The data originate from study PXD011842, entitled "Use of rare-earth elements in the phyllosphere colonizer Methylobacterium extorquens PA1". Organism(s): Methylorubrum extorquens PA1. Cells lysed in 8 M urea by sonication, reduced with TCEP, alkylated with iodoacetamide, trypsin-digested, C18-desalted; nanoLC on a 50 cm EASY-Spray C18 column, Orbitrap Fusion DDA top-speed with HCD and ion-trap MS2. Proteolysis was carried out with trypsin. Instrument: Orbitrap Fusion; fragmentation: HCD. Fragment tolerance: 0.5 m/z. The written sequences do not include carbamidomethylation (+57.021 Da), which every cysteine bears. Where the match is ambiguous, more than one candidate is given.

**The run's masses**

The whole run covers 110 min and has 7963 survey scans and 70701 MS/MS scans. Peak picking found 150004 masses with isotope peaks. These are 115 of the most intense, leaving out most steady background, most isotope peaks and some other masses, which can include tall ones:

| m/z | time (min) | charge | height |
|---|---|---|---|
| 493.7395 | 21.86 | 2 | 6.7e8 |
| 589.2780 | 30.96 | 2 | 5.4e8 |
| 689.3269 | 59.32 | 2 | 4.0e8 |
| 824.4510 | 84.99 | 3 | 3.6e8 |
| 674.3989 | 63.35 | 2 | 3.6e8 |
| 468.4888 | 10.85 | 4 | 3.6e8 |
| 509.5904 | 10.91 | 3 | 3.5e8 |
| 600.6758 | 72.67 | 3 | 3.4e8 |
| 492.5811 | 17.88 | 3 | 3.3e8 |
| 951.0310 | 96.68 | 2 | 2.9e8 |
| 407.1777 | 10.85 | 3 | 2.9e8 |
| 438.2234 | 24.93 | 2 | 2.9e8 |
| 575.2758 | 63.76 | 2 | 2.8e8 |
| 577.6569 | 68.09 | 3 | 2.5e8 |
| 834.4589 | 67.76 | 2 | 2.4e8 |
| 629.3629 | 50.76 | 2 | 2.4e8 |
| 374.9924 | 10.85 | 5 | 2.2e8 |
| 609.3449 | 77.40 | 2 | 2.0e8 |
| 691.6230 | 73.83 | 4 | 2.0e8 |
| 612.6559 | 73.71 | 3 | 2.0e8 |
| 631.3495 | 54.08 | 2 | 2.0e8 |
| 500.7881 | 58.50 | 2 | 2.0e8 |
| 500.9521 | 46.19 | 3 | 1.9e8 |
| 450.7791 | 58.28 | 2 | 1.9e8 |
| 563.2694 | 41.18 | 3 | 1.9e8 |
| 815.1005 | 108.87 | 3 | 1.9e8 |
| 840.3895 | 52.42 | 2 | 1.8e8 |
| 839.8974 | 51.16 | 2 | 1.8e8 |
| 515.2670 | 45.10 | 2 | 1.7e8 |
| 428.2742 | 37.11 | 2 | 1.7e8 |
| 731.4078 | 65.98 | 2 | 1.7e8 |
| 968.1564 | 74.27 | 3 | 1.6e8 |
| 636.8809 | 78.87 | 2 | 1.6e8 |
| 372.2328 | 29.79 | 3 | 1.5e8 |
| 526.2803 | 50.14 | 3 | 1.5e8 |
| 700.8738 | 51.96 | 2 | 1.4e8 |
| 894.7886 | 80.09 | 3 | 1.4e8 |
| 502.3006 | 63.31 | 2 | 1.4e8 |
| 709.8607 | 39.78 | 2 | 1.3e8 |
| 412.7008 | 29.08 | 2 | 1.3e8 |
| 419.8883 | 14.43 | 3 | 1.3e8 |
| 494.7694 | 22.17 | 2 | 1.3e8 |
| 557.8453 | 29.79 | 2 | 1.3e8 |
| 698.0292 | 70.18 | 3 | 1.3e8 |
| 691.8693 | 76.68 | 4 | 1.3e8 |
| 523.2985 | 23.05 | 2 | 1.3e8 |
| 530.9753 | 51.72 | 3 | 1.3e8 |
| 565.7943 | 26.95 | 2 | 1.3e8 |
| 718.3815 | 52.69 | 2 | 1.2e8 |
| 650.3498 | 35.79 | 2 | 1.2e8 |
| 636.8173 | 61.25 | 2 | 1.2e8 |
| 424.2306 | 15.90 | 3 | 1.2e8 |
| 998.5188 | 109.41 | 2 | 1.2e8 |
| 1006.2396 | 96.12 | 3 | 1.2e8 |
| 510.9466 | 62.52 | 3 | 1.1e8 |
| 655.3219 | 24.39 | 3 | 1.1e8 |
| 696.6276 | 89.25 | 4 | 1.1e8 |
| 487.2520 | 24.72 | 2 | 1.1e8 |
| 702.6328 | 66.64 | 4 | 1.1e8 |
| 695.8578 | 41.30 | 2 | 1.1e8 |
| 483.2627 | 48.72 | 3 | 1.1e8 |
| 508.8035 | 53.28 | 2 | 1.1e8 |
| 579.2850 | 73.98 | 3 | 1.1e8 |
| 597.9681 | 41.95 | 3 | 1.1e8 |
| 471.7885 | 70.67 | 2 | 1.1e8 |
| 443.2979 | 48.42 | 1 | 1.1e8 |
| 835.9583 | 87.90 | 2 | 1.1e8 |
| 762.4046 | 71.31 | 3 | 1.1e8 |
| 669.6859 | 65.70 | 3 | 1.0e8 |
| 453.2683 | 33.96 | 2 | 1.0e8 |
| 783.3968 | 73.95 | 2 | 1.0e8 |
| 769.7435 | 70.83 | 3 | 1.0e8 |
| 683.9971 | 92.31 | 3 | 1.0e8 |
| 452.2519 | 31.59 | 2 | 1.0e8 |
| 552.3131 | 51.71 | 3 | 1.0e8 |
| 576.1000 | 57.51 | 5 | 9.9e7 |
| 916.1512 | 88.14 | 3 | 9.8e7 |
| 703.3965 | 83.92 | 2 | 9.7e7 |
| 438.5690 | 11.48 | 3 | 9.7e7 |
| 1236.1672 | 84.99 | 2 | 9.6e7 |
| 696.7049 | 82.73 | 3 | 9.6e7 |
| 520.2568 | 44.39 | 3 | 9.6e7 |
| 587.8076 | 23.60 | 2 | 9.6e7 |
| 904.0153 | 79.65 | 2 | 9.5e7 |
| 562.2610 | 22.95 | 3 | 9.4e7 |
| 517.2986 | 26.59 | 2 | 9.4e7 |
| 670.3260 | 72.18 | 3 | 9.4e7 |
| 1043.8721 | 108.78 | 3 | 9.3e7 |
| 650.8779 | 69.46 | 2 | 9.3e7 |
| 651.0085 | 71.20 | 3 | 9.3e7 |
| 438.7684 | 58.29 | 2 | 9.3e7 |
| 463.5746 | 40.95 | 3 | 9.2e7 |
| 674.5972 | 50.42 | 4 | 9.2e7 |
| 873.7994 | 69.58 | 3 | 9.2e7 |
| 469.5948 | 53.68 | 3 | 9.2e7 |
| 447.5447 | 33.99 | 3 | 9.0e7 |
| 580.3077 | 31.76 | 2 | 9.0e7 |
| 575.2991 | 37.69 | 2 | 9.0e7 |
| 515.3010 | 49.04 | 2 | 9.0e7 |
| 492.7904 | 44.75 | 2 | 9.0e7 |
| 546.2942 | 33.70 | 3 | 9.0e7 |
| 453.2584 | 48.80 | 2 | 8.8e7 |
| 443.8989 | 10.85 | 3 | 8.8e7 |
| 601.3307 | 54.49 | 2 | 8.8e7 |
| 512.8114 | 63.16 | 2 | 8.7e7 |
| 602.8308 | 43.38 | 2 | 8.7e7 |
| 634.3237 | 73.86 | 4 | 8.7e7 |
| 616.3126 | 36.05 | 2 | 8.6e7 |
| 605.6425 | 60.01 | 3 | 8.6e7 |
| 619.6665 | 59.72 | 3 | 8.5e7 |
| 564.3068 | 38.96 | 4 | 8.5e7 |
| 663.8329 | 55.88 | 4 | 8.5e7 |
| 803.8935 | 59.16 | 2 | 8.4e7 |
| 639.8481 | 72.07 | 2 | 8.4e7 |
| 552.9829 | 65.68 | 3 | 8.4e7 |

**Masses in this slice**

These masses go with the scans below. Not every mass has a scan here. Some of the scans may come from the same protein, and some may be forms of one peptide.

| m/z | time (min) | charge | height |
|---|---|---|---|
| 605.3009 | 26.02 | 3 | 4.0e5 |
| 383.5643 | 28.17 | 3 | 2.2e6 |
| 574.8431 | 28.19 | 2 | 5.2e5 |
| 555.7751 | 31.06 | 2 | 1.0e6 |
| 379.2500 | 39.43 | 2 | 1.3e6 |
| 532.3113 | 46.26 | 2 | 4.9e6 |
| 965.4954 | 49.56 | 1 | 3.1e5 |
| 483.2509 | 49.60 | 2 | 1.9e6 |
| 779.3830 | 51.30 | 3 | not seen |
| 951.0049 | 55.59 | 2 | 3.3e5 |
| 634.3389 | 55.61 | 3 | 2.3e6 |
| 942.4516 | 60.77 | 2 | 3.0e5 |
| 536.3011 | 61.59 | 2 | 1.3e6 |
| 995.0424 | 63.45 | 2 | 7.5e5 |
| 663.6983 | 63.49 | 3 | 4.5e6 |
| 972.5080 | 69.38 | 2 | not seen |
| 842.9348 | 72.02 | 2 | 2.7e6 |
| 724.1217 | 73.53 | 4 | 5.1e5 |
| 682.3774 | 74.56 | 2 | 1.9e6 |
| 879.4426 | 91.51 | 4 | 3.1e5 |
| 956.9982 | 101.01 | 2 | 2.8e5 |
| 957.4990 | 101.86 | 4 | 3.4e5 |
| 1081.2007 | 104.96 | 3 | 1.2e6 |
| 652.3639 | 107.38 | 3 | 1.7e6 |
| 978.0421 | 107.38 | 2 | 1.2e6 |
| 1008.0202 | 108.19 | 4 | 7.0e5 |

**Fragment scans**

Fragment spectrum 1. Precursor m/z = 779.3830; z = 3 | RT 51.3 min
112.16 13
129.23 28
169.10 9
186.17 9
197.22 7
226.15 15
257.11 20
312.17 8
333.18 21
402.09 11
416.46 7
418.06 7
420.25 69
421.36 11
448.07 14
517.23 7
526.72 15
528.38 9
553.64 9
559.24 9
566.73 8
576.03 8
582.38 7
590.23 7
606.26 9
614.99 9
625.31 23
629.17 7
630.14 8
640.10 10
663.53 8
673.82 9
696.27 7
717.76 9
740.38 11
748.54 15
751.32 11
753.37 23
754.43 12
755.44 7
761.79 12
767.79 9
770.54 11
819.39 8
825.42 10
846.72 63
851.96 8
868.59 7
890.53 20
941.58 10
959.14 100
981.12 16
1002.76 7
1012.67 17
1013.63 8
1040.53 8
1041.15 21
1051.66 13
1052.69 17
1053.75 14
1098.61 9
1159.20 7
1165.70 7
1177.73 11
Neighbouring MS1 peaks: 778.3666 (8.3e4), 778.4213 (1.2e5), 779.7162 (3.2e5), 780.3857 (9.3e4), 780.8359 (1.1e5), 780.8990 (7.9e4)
Ranked matches:
1) AGKYPQPDDKAFQAAAASADWK, probability 0.99
Source protein: Phosphate-binding protein PstS (Mchl_5180, B7KV03, Methylorubrum extorquens)
Assignments: 333.18 is y2 +WK, 448.07 is y3 +D, 606.26 is y5 +SA, 748.54 is y7 +AA, 819.39 is y8 +A, 890.53 is y9 +A, 1165.70 is y11 +FQ, 740.38 is y14^2 +DKA, 846.72 is y16^2 +PD, 959.14 is y18^2 +PQ, 1040.53 is y19^2 +Y, 257.11 is b3 +AGK, 420.25 is b4 +Y, 517.23 is b5 +P, 1002.76 is b20^2, 129.23 is b2 or b3^2, 421.36 is b4 13C

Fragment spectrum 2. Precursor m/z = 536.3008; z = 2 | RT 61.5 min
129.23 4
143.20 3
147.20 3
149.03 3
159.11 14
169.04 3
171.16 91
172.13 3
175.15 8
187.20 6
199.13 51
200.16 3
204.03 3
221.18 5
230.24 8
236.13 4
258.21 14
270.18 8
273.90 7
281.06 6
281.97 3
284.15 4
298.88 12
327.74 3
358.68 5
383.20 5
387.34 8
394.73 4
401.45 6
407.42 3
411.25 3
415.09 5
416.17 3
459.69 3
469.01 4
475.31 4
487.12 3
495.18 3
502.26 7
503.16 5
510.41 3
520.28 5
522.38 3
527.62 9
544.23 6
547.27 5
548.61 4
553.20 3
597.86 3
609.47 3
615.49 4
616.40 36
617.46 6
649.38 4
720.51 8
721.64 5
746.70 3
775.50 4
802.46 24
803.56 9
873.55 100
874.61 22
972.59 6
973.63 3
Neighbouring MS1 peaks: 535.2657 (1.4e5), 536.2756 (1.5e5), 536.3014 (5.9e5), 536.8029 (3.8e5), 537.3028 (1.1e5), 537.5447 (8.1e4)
Ranked matches:
1) VVAWNDLVR, probability 0.99
Source protein: Glutamate--tRNA ligase 2 (gltX2, A9W982, Methylorubrum extorquens)
Assignments: 175.15 is y1 +R, 387.34 is y3 +LV, 502.26 is y4 +D, 616.40 is y5 +N, 802.46 is y6 +W, 873.55 is y7 +A, 972.59 is y8 +V, 199.13 is b2 +VV, 270.18 is b3 +A, 171.16 is a2, 527.62 is prec-18^2, 159.11 is immonium W, 617.46 is y5 13C, 803.56 is y6 13C, 874.61 is y7 13C, 973.63 is y8 13C

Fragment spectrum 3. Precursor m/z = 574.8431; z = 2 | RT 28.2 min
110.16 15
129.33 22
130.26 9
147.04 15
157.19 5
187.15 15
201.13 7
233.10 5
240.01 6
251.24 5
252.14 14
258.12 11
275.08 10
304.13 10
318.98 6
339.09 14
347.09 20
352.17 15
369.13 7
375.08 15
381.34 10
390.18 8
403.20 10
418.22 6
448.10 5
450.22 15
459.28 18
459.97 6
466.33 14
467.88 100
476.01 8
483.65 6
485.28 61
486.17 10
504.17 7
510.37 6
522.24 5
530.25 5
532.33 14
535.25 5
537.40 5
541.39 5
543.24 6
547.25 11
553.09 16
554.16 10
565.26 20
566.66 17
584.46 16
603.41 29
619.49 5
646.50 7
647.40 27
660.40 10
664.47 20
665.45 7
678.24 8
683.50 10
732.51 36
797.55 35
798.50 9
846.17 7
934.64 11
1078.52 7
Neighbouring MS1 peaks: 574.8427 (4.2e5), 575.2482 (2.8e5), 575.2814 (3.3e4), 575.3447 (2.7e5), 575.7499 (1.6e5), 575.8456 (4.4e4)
Ranked matches:
1) TLHNVVPLQK, probability 0.99
Source protein: Aminotransferase (BK022_11940, A0A1S1P5F4, Methylorubrum extorquens)
Assignments: 147.04 is y1 +K, 275.08 is y2 +Q, 485.28 is y4 +PL, 584.46 is y5 +V, 683.50 is y6 +V, 797.55 is y7 +N, 934.64 is y8 +H, 467.88 is y8^2, 352.17 is b3 +TLH, 466.33 is b4 +N, 565.26 is b5 +V, 664.47 is b6 +V, 381.34 is b7^2 +P, 258.12 is y2-17, 448.10 is b4-18, 547.25 is b5-18, 646.50 is b6-18, 647.40 is b6-17, 187.15 is a2, 537.40 is a5, 566.66 is prec-17^2, 110.16 is immonium H, 486.17 is y4 13C, 798.50 is y7 13C

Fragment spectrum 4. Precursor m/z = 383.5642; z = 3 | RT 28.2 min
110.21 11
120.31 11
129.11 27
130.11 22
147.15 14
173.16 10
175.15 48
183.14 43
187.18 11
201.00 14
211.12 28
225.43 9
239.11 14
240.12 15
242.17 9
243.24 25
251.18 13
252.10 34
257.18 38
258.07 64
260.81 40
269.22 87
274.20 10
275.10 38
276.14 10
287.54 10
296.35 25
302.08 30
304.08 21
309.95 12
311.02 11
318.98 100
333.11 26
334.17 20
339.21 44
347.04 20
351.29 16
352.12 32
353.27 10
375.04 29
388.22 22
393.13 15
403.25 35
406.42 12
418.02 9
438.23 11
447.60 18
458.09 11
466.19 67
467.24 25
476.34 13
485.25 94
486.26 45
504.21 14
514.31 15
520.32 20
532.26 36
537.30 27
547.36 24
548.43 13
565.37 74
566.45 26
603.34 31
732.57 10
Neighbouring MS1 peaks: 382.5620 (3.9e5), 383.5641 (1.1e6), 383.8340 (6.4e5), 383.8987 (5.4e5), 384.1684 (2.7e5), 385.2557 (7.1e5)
The same neutral mass as scan 3, at another charge and at about the same time. Shared peaks include scan 3's b3, b4, b5, y1, y2 and y4.
Ranked matches:
1) TLHNVVPLQK, probability 0.99
Source protein: Aminotransferase (BK022_11940, A0A1S1P5F4, Methylorubrum extorquens)
Assignments: 147.15 is y1 +K, 275.10 is y2 +Q, 388.22 is y3 +L, 485.25 is y4 +P, 243.24 is y4^2, 352.12 is b3 +TLH, 466.19 is b4 +N, 565.37 is b5 +V, 257.18 is y2-18, 438.23 is a4 or b8^2, 353.27 is b3 13C, 566.45 is b5 13C

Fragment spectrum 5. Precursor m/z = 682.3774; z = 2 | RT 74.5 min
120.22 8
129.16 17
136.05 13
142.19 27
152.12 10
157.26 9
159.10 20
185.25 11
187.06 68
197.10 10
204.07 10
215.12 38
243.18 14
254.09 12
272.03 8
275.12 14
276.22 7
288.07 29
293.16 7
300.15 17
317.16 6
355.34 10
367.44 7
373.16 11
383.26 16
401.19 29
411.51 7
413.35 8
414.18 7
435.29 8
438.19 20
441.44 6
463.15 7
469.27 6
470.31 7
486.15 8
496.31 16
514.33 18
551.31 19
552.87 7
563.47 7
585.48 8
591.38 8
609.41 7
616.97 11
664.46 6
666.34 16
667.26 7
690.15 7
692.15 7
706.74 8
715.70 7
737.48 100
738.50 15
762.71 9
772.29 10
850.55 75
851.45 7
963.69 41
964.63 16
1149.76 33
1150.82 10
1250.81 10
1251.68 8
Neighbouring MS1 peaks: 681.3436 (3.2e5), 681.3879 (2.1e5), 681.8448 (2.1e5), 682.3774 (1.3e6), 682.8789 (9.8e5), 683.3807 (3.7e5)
Ranked matches:
1) LTGELLADIYAGK, probability 0.99
Source protein: Phosphate-binding protein PstS (Mchl_5180, B7KV03, Methylorubrum extorquens)
Assignments: 204.07 is y2 +GK, 275.12 is y3 +A, 438.19 is y4 +Y, 551.31 is y5 +I, 666.34 is y6 +D, 737.48 is y7 +A, 850.55 is y8 +L, 963.69 is y9 +L, 1149.76 is y11 +GE, 1250.81 is y12 +T, 215.12 is b2 +LT, 272.03 is b3 +G, 401.19 is b4 +E, 514.33 is b5 +L, 129.16 is y1-18, 616.97 is y12-18^2, 197.10 is b2-18, 254.09 is b3-18, 383.26 is b4-18, 496.31 is b5-18, 609.41 is b6-18, 187.06 is a2, 373.16 is a4, 136.05 is immonium Y, 667.26 is y6 13C, 738.50 is y7 13C, 851.45 is y8 13C, 964.63 is y9 13C, 1150.82 is y11 13C, 1251.68 is y12 13C

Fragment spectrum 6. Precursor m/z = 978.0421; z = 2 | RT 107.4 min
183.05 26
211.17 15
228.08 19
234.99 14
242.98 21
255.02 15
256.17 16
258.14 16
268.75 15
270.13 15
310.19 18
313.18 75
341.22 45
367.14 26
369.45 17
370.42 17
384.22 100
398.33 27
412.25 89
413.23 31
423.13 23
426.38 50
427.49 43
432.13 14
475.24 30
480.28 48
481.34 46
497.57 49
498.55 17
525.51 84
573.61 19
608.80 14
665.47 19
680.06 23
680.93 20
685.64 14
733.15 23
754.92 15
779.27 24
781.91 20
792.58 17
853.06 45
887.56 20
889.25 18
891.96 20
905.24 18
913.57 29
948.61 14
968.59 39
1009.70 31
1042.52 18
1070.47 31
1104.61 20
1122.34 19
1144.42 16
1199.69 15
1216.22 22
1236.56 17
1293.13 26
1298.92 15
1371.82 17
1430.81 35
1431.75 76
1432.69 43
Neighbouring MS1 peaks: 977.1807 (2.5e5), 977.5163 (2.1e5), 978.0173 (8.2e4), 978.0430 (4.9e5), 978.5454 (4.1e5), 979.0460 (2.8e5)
Ranked matches:
1) LAALGVPAEAAEAFWLAVR, probability 0.60
2) another sequence or form, probability 0.40
Source protein: Glutamate--tRNA ligase 2 (gltX2, A9W982, Methylorubrum extorquens), if the peptide is right
Assignments: 1430.81 is y13, 256.17 is b3 +LAA, 369.45 is b4 +L, 426.38 is b5 +G, 525.51 is b6 +V, 228.08 is a3, 398.33 is a5, 665.47 is a8, 968.59 is prec-18^2

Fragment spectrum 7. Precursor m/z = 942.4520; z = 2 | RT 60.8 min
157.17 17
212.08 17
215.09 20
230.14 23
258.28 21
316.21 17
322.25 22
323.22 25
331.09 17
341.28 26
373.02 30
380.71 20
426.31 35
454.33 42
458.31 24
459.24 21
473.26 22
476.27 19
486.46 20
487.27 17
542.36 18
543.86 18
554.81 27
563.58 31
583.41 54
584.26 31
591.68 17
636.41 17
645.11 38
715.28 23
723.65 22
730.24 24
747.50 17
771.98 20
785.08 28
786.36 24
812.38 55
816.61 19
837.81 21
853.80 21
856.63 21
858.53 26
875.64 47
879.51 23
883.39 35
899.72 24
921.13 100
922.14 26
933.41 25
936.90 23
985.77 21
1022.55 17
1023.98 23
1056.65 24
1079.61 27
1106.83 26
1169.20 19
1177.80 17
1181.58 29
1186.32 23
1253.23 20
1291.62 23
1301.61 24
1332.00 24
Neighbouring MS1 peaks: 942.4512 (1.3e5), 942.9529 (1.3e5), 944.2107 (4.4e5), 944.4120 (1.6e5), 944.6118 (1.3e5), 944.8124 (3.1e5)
Ranked matches:
1) [Carbamyl]-GESHVDCASLSDPVLVR, probability 0.65
2) another sequence or form, probability 0.35
Source protein: Glutamate--tRNA ligase 2 (gltX2, A9W982, Methylorubrum extorquens), if the peptide is right
Assignments: 486.46 is y4, 583.41 is y5 +P, 985.77 is y9, 1056.65 is y10 +A, 230.14 is b2 +[Carbamyl]-GE, 454.33 is b4 +SH, 1301.61 is b12, 157.17 is y1-18, 212.08 is b2-18, 426.31 is a4, 933.41 is prec-18^2

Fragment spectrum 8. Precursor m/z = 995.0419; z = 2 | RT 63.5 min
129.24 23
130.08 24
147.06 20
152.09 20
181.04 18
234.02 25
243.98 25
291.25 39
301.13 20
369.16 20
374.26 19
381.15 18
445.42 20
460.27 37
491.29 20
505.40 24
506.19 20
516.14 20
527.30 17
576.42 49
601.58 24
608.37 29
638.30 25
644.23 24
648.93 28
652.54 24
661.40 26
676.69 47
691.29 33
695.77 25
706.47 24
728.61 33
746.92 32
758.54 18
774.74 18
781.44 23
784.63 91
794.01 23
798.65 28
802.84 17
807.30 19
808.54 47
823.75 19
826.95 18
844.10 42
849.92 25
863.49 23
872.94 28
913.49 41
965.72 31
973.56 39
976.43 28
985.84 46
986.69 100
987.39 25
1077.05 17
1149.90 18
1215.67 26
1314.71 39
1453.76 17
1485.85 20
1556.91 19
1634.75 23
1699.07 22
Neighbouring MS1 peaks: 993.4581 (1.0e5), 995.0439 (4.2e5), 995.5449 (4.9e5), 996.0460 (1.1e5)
Ranked matches:
1) RFGVSLNPDTQVVATLGSK, probability 0.98
Source protein: Aminotransferase (BK022_11940, A0A1S1P5F4, Methylorubrum extorquens)
Assignments: 147.06 is y1 +K, 291.25 is y3 +GS, 505.40 is y5 +TL, 576.42 is y6 +A, 460.27 is b4, 1314.71 is b12, 1699.07 is b16, 130.08 is y1-17, 129.24 is a1 or y1-18, 608.37 is y12^2 or b11^2, 1215.67 is y12 or b11, 985.84 is prec-18^2

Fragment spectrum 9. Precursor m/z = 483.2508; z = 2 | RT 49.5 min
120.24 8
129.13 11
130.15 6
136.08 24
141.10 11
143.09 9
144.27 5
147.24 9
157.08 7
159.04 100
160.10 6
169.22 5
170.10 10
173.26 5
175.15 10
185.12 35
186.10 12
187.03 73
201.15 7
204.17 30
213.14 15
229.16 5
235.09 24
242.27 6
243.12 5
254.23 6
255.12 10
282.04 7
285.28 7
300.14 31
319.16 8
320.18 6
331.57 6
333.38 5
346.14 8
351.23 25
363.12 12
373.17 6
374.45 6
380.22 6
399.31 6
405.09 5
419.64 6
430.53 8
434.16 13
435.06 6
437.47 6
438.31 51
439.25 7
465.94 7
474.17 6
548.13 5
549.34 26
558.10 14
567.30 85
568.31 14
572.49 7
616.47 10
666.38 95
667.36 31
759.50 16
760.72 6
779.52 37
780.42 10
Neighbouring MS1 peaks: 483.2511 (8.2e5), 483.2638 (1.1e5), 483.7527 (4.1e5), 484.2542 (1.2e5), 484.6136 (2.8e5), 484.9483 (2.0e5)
Ranked matches:
1) DALVESFGK, probability 0.99
Source protein: Aminotransferase (BK022_11940, A0A1S1P5F4, Methylorubrum extorquens)
Assignments: 147.24 is y1 +K, 204.17 is y2 +G, 351.23 is y3 +F, 438.31 is y4 +S, 567.30 is y5 +E, 666.38 is y6 +V, 779.52 is y7 +L, 187.03 is b2 +DA, 300.14 is b3 +L, 399.31 is b4 +V, 129.13 is y1-18, 549.34 is y5-18, 169.22 is b2-18, 170.10 is b2-17, 159.04 is a2, 120.24 is immonium F, 439.25 is y4 13C, 568.31 is y5 13C, 667.36 is y6 13C, 780.42 is y7 13C

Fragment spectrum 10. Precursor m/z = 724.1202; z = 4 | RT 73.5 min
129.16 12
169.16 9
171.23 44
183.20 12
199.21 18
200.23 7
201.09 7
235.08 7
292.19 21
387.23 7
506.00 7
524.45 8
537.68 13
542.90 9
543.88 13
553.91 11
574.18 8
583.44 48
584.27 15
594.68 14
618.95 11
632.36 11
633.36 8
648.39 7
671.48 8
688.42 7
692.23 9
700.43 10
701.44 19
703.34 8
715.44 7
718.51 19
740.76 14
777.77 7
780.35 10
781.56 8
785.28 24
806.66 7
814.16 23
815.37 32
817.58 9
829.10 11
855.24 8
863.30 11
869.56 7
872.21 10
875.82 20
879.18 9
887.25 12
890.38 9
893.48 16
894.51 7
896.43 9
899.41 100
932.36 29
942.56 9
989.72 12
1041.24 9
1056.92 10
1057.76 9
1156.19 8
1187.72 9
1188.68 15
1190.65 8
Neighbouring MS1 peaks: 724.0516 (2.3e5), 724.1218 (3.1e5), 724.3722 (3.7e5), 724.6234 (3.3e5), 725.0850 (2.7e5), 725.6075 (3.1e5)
Ranked matches:
1) VVAWNDLVRGESHVDCASLSDPVLVR, probability 0.90
Source protein: Glutamate--tRNA ligase 2 (gltX2, A9W982, Methylorubrum extorquens)
Assignments: 387.23 is y3 +LVR, 583.44 is y5 +PV, 785.28 is y7 +SD, 875.82 is y23^3, 899.41 is y24^3 +A, 932.36 is y25^3 +V, 199.21 is b2 +VV, 1156.19 is b21^2, 780.35 is b7-18, 989.72 is b18-18^2, 171.23 is a2, 584.27 is y5 13C

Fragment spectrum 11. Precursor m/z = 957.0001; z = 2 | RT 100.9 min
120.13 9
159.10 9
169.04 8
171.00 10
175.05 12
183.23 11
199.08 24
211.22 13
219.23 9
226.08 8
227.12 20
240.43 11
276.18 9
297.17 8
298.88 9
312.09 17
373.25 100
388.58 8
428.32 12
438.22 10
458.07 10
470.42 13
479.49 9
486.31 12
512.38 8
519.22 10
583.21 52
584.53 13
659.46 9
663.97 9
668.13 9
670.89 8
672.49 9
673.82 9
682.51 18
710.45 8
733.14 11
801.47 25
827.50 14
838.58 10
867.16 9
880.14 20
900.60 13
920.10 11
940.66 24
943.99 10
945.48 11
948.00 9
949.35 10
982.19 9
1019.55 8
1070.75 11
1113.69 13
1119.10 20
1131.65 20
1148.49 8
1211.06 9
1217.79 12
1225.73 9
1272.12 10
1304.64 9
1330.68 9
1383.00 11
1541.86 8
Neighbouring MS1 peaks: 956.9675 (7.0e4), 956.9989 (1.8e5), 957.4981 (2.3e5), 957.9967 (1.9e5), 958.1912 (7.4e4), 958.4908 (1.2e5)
Ranked matches:
1) LPTPEASMFAWVPIPEK, probability 0.99
Source protein: Aminotransferase (BK022_11940, A0A1S1P5F4, Methylorubrum extorquens)
Assignments: 276.18 is y2 +EK, 373.25 is y3 +P, 486.31 is y4 +I, 583.21 is y5 +P, 682.51 is y6 +V, 470.42 is y8^2 +AW, 1217.79 is y10 +MF, 1304.64 is y11 +S, 801.47 is y14^2 +PEA, 900.60 is y16^2 +PT, 211.22 is b2 +LP, 827.50 is b8, 1330.68 is b12, 183.23 is a2, 948.00 is prec-18^2, 120.13 is immonium F, 159.10 is immonium W

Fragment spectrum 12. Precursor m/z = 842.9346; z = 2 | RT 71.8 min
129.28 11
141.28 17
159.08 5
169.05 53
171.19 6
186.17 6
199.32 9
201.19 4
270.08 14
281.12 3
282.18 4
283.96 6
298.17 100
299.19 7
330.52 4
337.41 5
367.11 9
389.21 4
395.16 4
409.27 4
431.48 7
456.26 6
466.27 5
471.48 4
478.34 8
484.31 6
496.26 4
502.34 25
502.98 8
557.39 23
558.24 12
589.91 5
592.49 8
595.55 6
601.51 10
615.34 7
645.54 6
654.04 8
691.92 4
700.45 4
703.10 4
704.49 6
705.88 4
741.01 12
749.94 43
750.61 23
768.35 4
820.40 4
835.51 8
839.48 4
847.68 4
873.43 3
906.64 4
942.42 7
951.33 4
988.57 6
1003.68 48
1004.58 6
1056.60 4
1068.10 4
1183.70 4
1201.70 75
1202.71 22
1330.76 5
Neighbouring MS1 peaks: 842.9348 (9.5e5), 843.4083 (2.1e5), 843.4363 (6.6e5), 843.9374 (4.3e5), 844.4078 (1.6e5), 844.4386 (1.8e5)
Ranked matches:
1) SVPAEPTPAMFPALEK, probability 0.99
Source protein: Aminotransferase (BK022_11940, A0A1S1P5F4, Methylorubrum extorquens)
Assignments: 389.21 is y3 +LEK, 557.39 is y5 +PA, 704.49 is y6 +F, 835.51 is y7 +M, 906.64 is y8 +A, 1003.68 is y9 +P, 502.34 is y9^2, 1201.70 is y11 +PT, 601.51 is y11^2, 1330.76 is y12 +E, 749.94 is y14^2 +PA, 484.31 is b5, 129.28 is y1-18, 1183.70 is y11-18, 741.01 is y14-18^2, 169.05 is b2-18, 337.41 is b4-18, 466.27 is b5-18, 159.08 is a2, 456.26 is a5, 1004.58 is y9 13C, 1202.71 is y11 13C

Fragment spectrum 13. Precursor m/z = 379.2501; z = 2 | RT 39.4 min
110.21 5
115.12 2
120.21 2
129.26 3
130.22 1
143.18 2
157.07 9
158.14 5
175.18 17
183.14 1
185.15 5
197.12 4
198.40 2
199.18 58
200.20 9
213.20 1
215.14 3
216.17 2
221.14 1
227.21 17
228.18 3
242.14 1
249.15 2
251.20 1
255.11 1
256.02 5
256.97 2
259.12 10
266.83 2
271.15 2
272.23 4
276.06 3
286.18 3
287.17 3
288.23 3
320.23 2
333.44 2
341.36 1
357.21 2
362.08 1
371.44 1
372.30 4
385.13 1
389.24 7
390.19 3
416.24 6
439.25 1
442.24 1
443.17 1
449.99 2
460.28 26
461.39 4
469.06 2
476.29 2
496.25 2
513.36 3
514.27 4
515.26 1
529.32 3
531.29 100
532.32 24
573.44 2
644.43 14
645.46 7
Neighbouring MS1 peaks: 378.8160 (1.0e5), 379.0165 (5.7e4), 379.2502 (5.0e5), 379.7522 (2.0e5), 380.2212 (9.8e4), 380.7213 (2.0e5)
Ranked matches:
1) LLAALTR, probability 0.99
Source protein: Aminotransferase (BK022_11940, A0A1S1P5F4, Methylorubrum extorquens)
Assignments: 175.18 is y1 +R, 276.06 is y2 +T, 389.24 is y3 +L, 460.28 is y4 +A, 531.29 is y5 +A, 644.43 is y6 +L, 227.21 is b2 +LL, 157.07 is y1-18, 259.12 is y2-17, 372.30 is y3-17, 513.36 is y5-18, 514.27 is y5-17, 199.18 is a2, 461.39 is y4 13C, 515.26 is y5-17 13C, 532.32 is y5 13C, 645.46 is y6 13C

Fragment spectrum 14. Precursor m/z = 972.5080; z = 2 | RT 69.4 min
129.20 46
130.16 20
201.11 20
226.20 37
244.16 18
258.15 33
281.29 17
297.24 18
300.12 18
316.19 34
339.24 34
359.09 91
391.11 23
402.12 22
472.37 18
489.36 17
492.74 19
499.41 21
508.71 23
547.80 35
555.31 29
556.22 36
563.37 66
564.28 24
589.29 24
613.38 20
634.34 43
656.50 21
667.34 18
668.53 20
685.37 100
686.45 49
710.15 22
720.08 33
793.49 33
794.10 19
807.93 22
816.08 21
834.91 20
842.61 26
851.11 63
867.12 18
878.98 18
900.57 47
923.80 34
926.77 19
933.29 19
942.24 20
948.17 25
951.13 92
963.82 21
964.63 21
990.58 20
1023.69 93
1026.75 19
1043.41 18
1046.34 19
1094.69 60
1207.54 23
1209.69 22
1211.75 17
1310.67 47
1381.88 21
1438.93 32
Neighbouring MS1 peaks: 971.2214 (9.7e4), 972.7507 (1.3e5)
Ranked matches:
1) [Carbamyl]-TVDFGATDAPLKPAQLEK, probability 0.90
Source protein: Phosphate-binding protein PstS (Mchl_5180, B7KV03, Methylorubrum extorquens)
Assignments: 685.37 is y6, 926.77 is y8 +LK, 1023.69 is y9 +P, 1094.69 is y10 +A, 547.80 is y10^2, 1209.69 is y11 +D, 1310.67 is y12 +T, 1381.88 is y13 +A, 1438.93 is y14 +G, 720.08 is y14^2, 793.49 is y15^2 +F, 851.11 is y16^2 +D, 900.57 is y17^2 +V, 244.16 is b2 +[Carbamyl]-TV, 359.09 is b3 +D, 563.37 is b5 +FG, 634.34 is b6 +A, 129.20 is y1-18, 499.41 is y4-18, 667.34 is y6-18, 226.20 is b2-18, 963.82 is prec-18^2, 564.28 is b5 13C, 686.45 is y6 13C

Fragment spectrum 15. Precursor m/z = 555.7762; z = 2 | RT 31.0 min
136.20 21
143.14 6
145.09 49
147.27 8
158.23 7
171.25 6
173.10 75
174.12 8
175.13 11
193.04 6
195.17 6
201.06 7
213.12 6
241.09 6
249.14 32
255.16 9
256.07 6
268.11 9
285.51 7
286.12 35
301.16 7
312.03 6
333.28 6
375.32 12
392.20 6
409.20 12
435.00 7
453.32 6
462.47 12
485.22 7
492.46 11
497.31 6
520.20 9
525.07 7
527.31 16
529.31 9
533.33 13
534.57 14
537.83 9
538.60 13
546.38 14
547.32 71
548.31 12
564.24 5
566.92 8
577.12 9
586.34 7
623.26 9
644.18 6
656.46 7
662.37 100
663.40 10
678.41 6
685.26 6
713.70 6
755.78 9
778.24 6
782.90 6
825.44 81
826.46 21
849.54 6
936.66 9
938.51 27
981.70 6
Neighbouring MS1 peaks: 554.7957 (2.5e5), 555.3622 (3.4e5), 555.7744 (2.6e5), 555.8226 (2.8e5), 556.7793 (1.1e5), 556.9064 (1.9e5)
Ranked matches:
1) TALYDTAAER, probability 0.99
Source protein: Glutamate--tRNA ligase 2 (gltX2, A9W982, Methylorubrum extorquens)
Assignments: 175.13 is y1 +R, 375.32 is y3 +AE, 547.32 is y5 +TA, 662.37 is y6 +D, 825.44 is y7 +Y, 938.51 is y8 +L, 173.10 is b2 +TA, 286.12 is b3 +L, 564.24 is b5 +YD, 529.31 is y5-18, 268.11 is b3-18, 546.38 is b5-18, 145.09 is a2, 136.20 is immonium Y, 548.31 is y5 13C, 663.40 is y6 13C, 826.46 is y7 13C

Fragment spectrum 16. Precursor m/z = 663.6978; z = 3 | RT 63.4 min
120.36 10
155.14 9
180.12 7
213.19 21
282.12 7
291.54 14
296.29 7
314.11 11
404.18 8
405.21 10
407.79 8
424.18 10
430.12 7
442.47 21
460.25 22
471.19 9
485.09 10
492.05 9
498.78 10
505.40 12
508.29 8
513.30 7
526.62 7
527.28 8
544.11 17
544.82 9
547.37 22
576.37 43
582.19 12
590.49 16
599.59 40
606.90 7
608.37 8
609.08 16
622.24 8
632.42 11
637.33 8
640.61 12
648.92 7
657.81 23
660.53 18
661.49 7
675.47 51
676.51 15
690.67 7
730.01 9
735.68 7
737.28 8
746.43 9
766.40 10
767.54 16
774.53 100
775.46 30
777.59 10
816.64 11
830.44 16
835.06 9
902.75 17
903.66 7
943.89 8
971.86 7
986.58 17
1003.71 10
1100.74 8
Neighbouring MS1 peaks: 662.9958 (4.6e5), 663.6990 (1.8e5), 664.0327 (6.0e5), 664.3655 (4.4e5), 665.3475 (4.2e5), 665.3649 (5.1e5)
The same neutral mass as scan 8, in a different charge state and at about the same time. Recurring here: scan 8's b4, y5 and y6.
Ranked matches:
1) RFGVSLNPDTQVVATLGSK, probability 0.99
Source protein: Aminotransferase (BK022_11940, A0A1S1P5F4, Methylorubrum extorquens)
Assignments: 404.18 is y4, 505.40 is y5 +T, 576.37 is y6 +A, 675.47 is y7 +V, 902.75 is y9 +QV, 1003.71 is y10 +T, 460.25 is b4, 547.37 is b5 +S, 660.53 is b6 +L, 986.58 is b9 +NPD, 648.92 is b12-18^2, 632.42 is a6, 599.59 is b11-18^2 or y12-18^2, 774.53 is y8 or b7, 661.49 is b6 13C, 676.51 is y7 13C, 903.66 is y9 13C

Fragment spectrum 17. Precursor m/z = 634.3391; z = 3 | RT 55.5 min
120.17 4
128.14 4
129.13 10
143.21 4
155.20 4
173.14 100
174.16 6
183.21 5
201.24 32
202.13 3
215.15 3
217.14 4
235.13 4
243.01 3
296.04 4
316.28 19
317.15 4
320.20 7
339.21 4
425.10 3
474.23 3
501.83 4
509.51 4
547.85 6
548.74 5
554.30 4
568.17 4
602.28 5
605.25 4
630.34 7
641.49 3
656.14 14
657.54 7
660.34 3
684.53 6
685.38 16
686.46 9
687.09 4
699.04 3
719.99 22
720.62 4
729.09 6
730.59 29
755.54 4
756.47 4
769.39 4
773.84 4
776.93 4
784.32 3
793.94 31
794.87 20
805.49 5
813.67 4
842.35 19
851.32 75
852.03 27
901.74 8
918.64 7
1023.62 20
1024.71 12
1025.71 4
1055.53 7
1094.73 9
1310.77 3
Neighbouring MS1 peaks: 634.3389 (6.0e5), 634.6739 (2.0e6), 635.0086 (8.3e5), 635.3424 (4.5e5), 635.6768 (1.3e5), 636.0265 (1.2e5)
Compared with scan 14, this peptide measures about 43.01 Da lighter. The peaks in common include scan 14's y6, y9, y10, y10^2, y12, y14^2 and y16^2. Shifted by that mass: that scan's b2 to 201.24, b3 to 316.28.
Ranked matches:
1) TVDFGATDAPLKPAQLEK, probability 0.99
Source protein: Phosphate-binding protein PstS (Mchl_5180, B7KV03, Methylorubrum extorquens)
Assignments: 685.38 is y6, 1023.62 is y9 +PLK, 1094.73 is y10 +A, 547.85 is y10^2, 1310.77 is y12 +TD, 656.14 is y12^2, 719.99 is y14^2 +GA, 851.32 is y16^2 +DF, 201.24 is b2 +TV, 316.28 is b3 +D, 657.54 is b13^2, 129.13 is y1-18, 183.21 is b2-18, 173.14 is a2, 842.35 is y16-18^2 or y16-17^2, 120.17 is immonium F, 686.46 is y6 13C, 1024.71 is y9 13C

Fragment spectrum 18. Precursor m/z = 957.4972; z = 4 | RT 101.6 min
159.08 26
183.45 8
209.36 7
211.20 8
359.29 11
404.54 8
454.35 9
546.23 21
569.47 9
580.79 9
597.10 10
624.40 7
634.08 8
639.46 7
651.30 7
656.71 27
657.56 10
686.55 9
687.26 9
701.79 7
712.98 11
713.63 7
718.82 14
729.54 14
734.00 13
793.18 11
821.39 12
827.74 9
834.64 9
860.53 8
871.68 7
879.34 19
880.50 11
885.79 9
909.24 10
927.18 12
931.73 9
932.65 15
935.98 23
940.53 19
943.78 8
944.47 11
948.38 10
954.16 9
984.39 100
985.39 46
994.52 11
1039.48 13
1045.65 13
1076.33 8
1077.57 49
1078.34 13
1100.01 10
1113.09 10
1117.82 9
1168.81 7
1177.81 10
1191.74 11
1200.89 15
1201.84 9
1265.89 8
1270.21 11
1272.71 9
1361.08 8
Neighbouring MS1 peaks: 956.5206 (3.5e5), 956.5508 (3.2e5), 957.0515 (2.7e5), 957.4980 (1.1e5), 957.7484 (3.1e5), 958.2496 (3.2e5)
Ranked matches:
1) STPGFGITLTNQAGEEAWPITAATFILVHKEAADAAK, probability 0.90
Source protein: Phosphate-binding protein PstS (Mchl_5180, B7KV03, Methylorubrum extorquens)
Assignments: 546.23 is y6, 940.53 is y9 +HKE, 1039.48 is y10 +V, 1265.89 is y12 +IL, 793.18 is y15^2 +ATF, 935.98 is y18^2 +ITA, 984.39 is y19^2 +P, 656.71 is y19^3, 1270.21 is y24^2, 1272.71 is b25-18^2, 1077.57 is y20^2 or b21-18^2, 1113.09 is y21^2 or b22-18^2, 159.08 is immonium W

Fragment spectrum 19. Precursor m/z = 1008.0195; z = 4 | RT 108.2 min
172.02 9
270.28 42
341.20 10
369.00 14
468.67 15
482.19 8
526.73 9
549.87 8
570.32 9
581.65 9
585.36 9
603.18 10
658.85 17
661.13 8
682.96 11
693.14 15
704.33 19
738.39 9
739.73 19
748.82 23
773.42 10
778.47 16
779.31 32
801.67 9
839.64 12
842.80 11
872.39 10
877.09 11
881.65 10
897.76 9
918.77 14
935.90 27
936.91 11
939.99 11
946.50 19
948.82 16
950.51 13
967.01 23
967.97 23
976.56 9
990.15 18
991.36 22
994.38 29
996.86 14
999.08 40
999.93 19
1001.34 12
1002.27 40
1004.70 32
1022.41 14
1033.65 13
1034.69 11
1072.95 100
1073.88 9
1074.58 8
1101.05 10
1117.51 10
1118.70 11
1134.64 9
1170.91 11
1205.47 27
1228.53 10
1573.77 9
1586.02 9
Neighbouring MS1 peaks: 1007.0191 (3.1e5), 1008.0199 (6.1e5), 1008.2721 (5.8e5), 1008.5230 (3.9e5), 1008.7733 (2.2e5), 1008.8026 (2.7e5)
Ranked matches: none found

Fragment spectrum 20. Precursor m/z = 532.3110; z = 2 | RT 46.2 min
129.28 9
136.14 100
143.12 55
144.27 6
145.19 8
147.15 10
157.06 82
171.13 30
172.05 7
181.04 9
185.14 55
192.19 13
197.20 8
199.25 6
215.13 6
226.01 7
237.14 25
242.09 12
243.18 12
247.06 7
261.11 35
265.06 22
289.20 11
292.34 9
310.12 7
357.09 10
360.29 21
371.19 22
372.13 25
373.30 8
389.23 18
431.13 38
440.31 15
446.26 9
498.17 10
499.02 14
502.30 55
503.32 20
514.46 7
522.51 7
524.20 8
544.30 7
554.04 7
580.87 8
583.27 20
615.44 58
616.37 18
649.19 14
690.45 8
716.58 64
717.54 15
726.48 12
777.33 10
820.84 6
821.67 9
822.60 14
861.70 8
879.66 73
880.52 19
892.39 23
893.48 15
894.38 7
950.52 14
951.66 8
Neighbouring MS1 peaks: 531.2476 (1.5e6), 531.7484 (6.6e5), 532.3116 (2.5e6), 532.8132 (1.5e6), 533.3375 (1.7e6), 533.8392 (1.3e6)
Ranked matches:
1) LAYTLIQNK, probability 0.99
Source protein: Phosphate-binding protein PstS (Mchl_5180, B7KV03, Methylorubrum extorquens)
Assignments: 147.15 is y1 +K, 261.11 is y2 +N, 389.23 is y3 +Q, 502.30 is y4 +I, 615.44 is y5 +L, 716.58 is y6 +T, 879.66 is y7 +Y, 440.31 is y7^2, 950.52 is y8 +A, 185.14 is b2 +LA, 371.19 is y3-18, 544.30 is b5-18, 157.06 is a2, 136.14 is immonium Y, 503.32 is y4 13C, 616.37 is y5 13C, 717.54 is y6 13C, 880.52 is y7 13C, 951.66 is y8 13C

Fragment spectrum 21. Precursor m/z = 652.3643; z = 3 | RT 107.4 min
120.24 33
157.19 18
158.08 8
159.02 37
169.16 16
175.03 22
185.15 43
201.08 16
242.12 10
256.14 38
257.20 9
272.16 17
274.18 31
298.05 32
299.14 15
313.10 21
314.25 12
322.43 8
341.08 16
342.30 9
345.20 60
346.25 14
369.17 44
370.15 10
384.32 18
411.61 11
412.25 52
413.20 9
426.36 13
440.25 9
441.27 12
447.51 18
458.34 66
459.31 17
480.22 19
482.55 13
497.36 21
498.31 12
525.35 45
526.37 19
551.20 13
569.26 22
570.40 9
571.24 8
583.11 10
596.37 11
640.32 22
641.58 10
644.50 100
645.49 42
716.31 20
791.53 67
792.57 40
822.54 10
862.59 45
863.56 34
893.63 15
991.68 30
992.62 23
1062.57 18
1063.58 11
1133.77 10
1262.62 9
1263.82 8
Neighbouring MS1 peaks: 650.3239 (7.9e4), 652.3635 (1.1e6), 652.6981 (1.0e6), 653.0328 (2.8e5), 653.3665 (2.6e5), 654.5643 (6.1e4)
Ranked matches:
1) LAALGVPAEAAEAFWLAVR, probability 0.99
Source protein: Glutamate--tRNA ligase 2 (gltX2, A9W982, Methylorubrum extorquens)
Assignments: 175.03 is y1 +R, 274.18 is y2 +V, 345.20 is y3 +A, 458.34 is y4 +L, 644.50 is y5 +W, 791.53 is y6 +F, 862.59 is y7 +A, 991.68 is y8 +E, 1062.57 is y9 +A, 1133.77 is y10 +A, 1262.62 is y11 +E, 716.31 is y13^2 +PA, 185.15 is b2 +LA, 256.14 is b3 +A, 369.17 is b4 +L, 426.36 is b5 +G, 525.35 is b6 +V, 822.54 is b9 +PAE, 411.61 is b9^2, 893.63 is b10 +A, 447.51 is b10^2, 583.11 is b13^2 +AEA, 440.25 is y4-18, 441.27 is y4-17, 157.19 is a2, 497.36 is a6, 120.24 is immonium F, 159.02 is immonium W, 370.15 is b4 13C, 459.31 is y4 13C, 526.37 is b6 13C, 645.49 is y5 13C, 792.57 is y6 13C, 992.62 is y8 13C, 1063.58 is y9 13C, 1263.82 is y11 13C

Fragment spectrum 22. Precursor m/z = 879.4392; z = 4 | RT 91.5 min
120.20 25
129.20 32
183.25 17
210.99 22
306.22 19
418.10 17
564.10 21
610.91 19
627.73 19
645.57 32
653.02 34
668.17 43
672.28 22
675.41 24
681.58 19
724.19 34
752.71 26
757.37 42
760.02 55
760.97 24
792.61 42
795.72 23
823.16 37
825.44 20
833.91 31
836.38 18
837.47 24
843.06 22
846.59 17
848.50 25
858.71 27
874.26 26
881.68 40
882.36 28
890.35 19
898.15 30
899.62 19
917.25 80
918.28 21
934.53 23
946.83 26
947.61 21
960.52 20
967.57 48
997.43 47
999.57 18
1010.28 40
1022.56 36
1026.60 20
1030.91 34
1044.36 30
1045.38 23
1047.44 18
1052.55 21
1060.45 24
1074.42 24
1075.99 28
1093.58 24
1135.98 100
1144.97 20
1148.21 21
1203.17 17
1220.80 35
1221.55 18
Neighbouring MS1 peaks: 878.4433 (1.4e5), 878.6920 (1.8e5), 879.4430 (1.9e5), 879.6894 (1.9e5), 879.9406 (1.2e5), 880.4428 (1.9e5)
Ranked matches:
1) VKSYLDYGAFTPIQVAATAALNGPDDCIKEMR, probability 0.99
Source protein: Aminotransferase (BK022_11940, A0A1S1P5F4, Methylorubrum extorquens)
Assignments: 306.22 is y2 +MR, 836.38 is y6, 1220.80 is y10, 610.91 is y10^2, 760.02 is y13^2 +ALN, 881.68 is y16^2 +ATA, 917.25 is y17^2 +A, 1030.91 is y19^2 +QV, 1135.98 is y21^2 +PI, 757.37 is y21^3, 997.43 is b9, 792.61 is b14^2, 1148.21 is b22^2, 418.10 is y3-17, 120.20 is immonium F

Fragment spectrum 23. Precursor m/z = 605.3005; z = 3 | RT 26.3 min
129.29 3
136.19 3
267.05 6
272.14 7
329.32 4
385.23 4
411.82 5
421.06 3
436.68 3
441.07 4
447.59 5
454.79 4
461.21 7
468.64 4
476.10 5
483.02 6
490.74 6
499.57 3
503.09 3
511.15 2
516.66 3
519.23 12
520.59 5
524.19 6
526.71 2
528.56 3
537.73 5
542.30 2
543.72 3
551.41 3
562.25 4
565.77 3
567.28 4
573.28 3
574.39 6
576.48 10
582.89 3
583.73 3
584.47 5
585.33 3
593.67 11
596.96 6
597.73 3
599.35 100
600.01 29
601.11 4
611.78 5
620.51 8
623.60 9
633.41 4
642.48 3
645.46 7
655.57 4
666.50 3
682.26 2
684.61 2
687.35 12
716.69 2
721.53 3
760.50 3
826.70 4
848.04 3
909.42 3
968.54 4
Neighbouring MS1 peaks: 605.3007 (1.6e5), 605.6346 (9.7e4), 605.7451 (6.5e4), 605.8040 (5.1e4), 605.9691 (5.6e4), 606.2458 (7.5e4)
Ranked matches: no confident match

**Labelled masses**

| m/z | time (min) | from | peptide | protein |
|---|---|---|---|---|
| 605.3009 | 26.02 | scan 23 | unlabelled | - |
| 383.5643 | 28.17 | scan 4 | TLHNVVPLQK | Aminotransferase (A0A1S1P5F4) |
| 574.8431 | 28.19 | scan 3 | TLHNVVPLQK | Aminotransferase (A0A1S1P5F4) |
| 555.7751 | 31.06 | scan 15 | TALYDTAAER | gltX2 |
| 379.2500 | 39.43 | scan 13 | LLAALTR | Aminotransferase (A0A1S1P5F4) |
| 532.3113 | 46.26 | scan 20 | LAYTLIQNK | Phosphate-binding protein PstS (B7KV03) |
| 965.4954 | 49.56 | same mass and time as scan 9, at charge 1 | DALVESFGK | Aminotransferase (A0A1S1P5F4) |
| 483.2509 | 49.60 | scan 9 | DALVESFGK | Aminotransferase (A0A1S1P5F4) |
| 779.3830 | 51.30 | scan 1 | AGKYPQPDDKAFQAAAASADWK | Phosphate-binding protein PstS (B7KV03) |
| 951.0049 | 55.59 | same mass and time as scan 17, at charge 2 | TVDFGATDAPLKPAQLEK | Phosphate-binding protein PstS (B7KV03) |
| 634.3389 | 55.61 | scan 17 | TVDFGATDAPLKPAQLEK | Phosphate-binding protein PstS (B7KV03) |
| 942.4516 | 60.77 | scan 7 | [Carbamyl]-GESHVDCASLSDPVLVR (uncertain) | gltX2, if the peptide is right |
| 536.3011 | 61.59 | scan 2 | VVAWNDLVR | gltX2 |
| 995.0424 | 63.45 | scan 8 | RFGVSLNPDTQVVATLGSK | Aminotransferase (A0A1S1P5F4) |
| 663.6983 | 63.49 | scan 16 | RFGVSLNPDTQVVATLGSK | Aminotransferase (A0A1S1P5F4) |
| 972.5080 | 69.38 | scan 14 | [Carbamyl]-TVDFGATDAPLKPAQLEK | Phosphate-binding protein PstS (B7KV03) |
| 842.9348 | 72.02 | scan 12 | SVPAEPTPAMFPALEK | Aminotransferase (A0A1S1P5F4) |
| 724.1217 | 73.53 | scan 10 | VVAWNDLVRGESHVDCASLSDPVLVR | gltX2 |
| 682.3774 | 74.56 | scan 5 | LTGELLADIYAGK | Phosphate-binding protein PstS (B7KV03) |
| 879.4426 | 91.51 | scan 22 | VKSYLDYGAFTPIQVAATAALNGPDDCIKEMR | Aminotransferase (A0A1S1P5F4) |
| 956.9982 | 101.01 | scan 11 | LPTPEASMFAWVPIPEK | Aminotransferase (A0A1S1P5F4) |
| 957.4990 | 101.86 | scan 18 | STPGFGITLTNQAGEEAWPITAATFILVHKEAADAAK | Phosphate-binding protein PstS (B7KV03) |
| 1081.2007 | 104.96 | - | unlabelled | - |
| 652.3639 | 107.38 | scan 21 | LAALGVPAEAAEAFWLAVR | gltX2 |
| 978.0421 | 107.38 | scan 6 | LAALGVPAEAAEAFWLAVR (uncertain) | gltX2, if the peptide is right |
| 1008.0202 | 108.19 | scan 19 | unlabelled | - |

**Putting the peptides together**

- Scans 1, 5, 14, 17, 18 and 20: 5 peptides of Phosphate-binding protein PstS (Mchl_5180, B7KV03, Methylorubrum extorquens). These scans cover residues 71-88, 117-129 and 226-293 of its 346 residues.
- Scans 2, 10, 15 and 21: 4 peptides of Glutamate--tRNA ligase 2 (gltX2, A9W982, Methylorubrum extorquens). These scans cover residues 80-89, 154-179 and 328-346 of its 449 residues. Scans 6 and 7 may belong here too.
- Scans 3, 4, 8, 9, 11, 12, 13, 16 and 22: 7 peptides of Aminotransferase (BK022_11940, A0A1S1P5F4, Methylorubrum extorquens). These scans cover residues 84-102, 142-157, 257-295, 303-311, 316-332 and 395-404 of its 406 residues.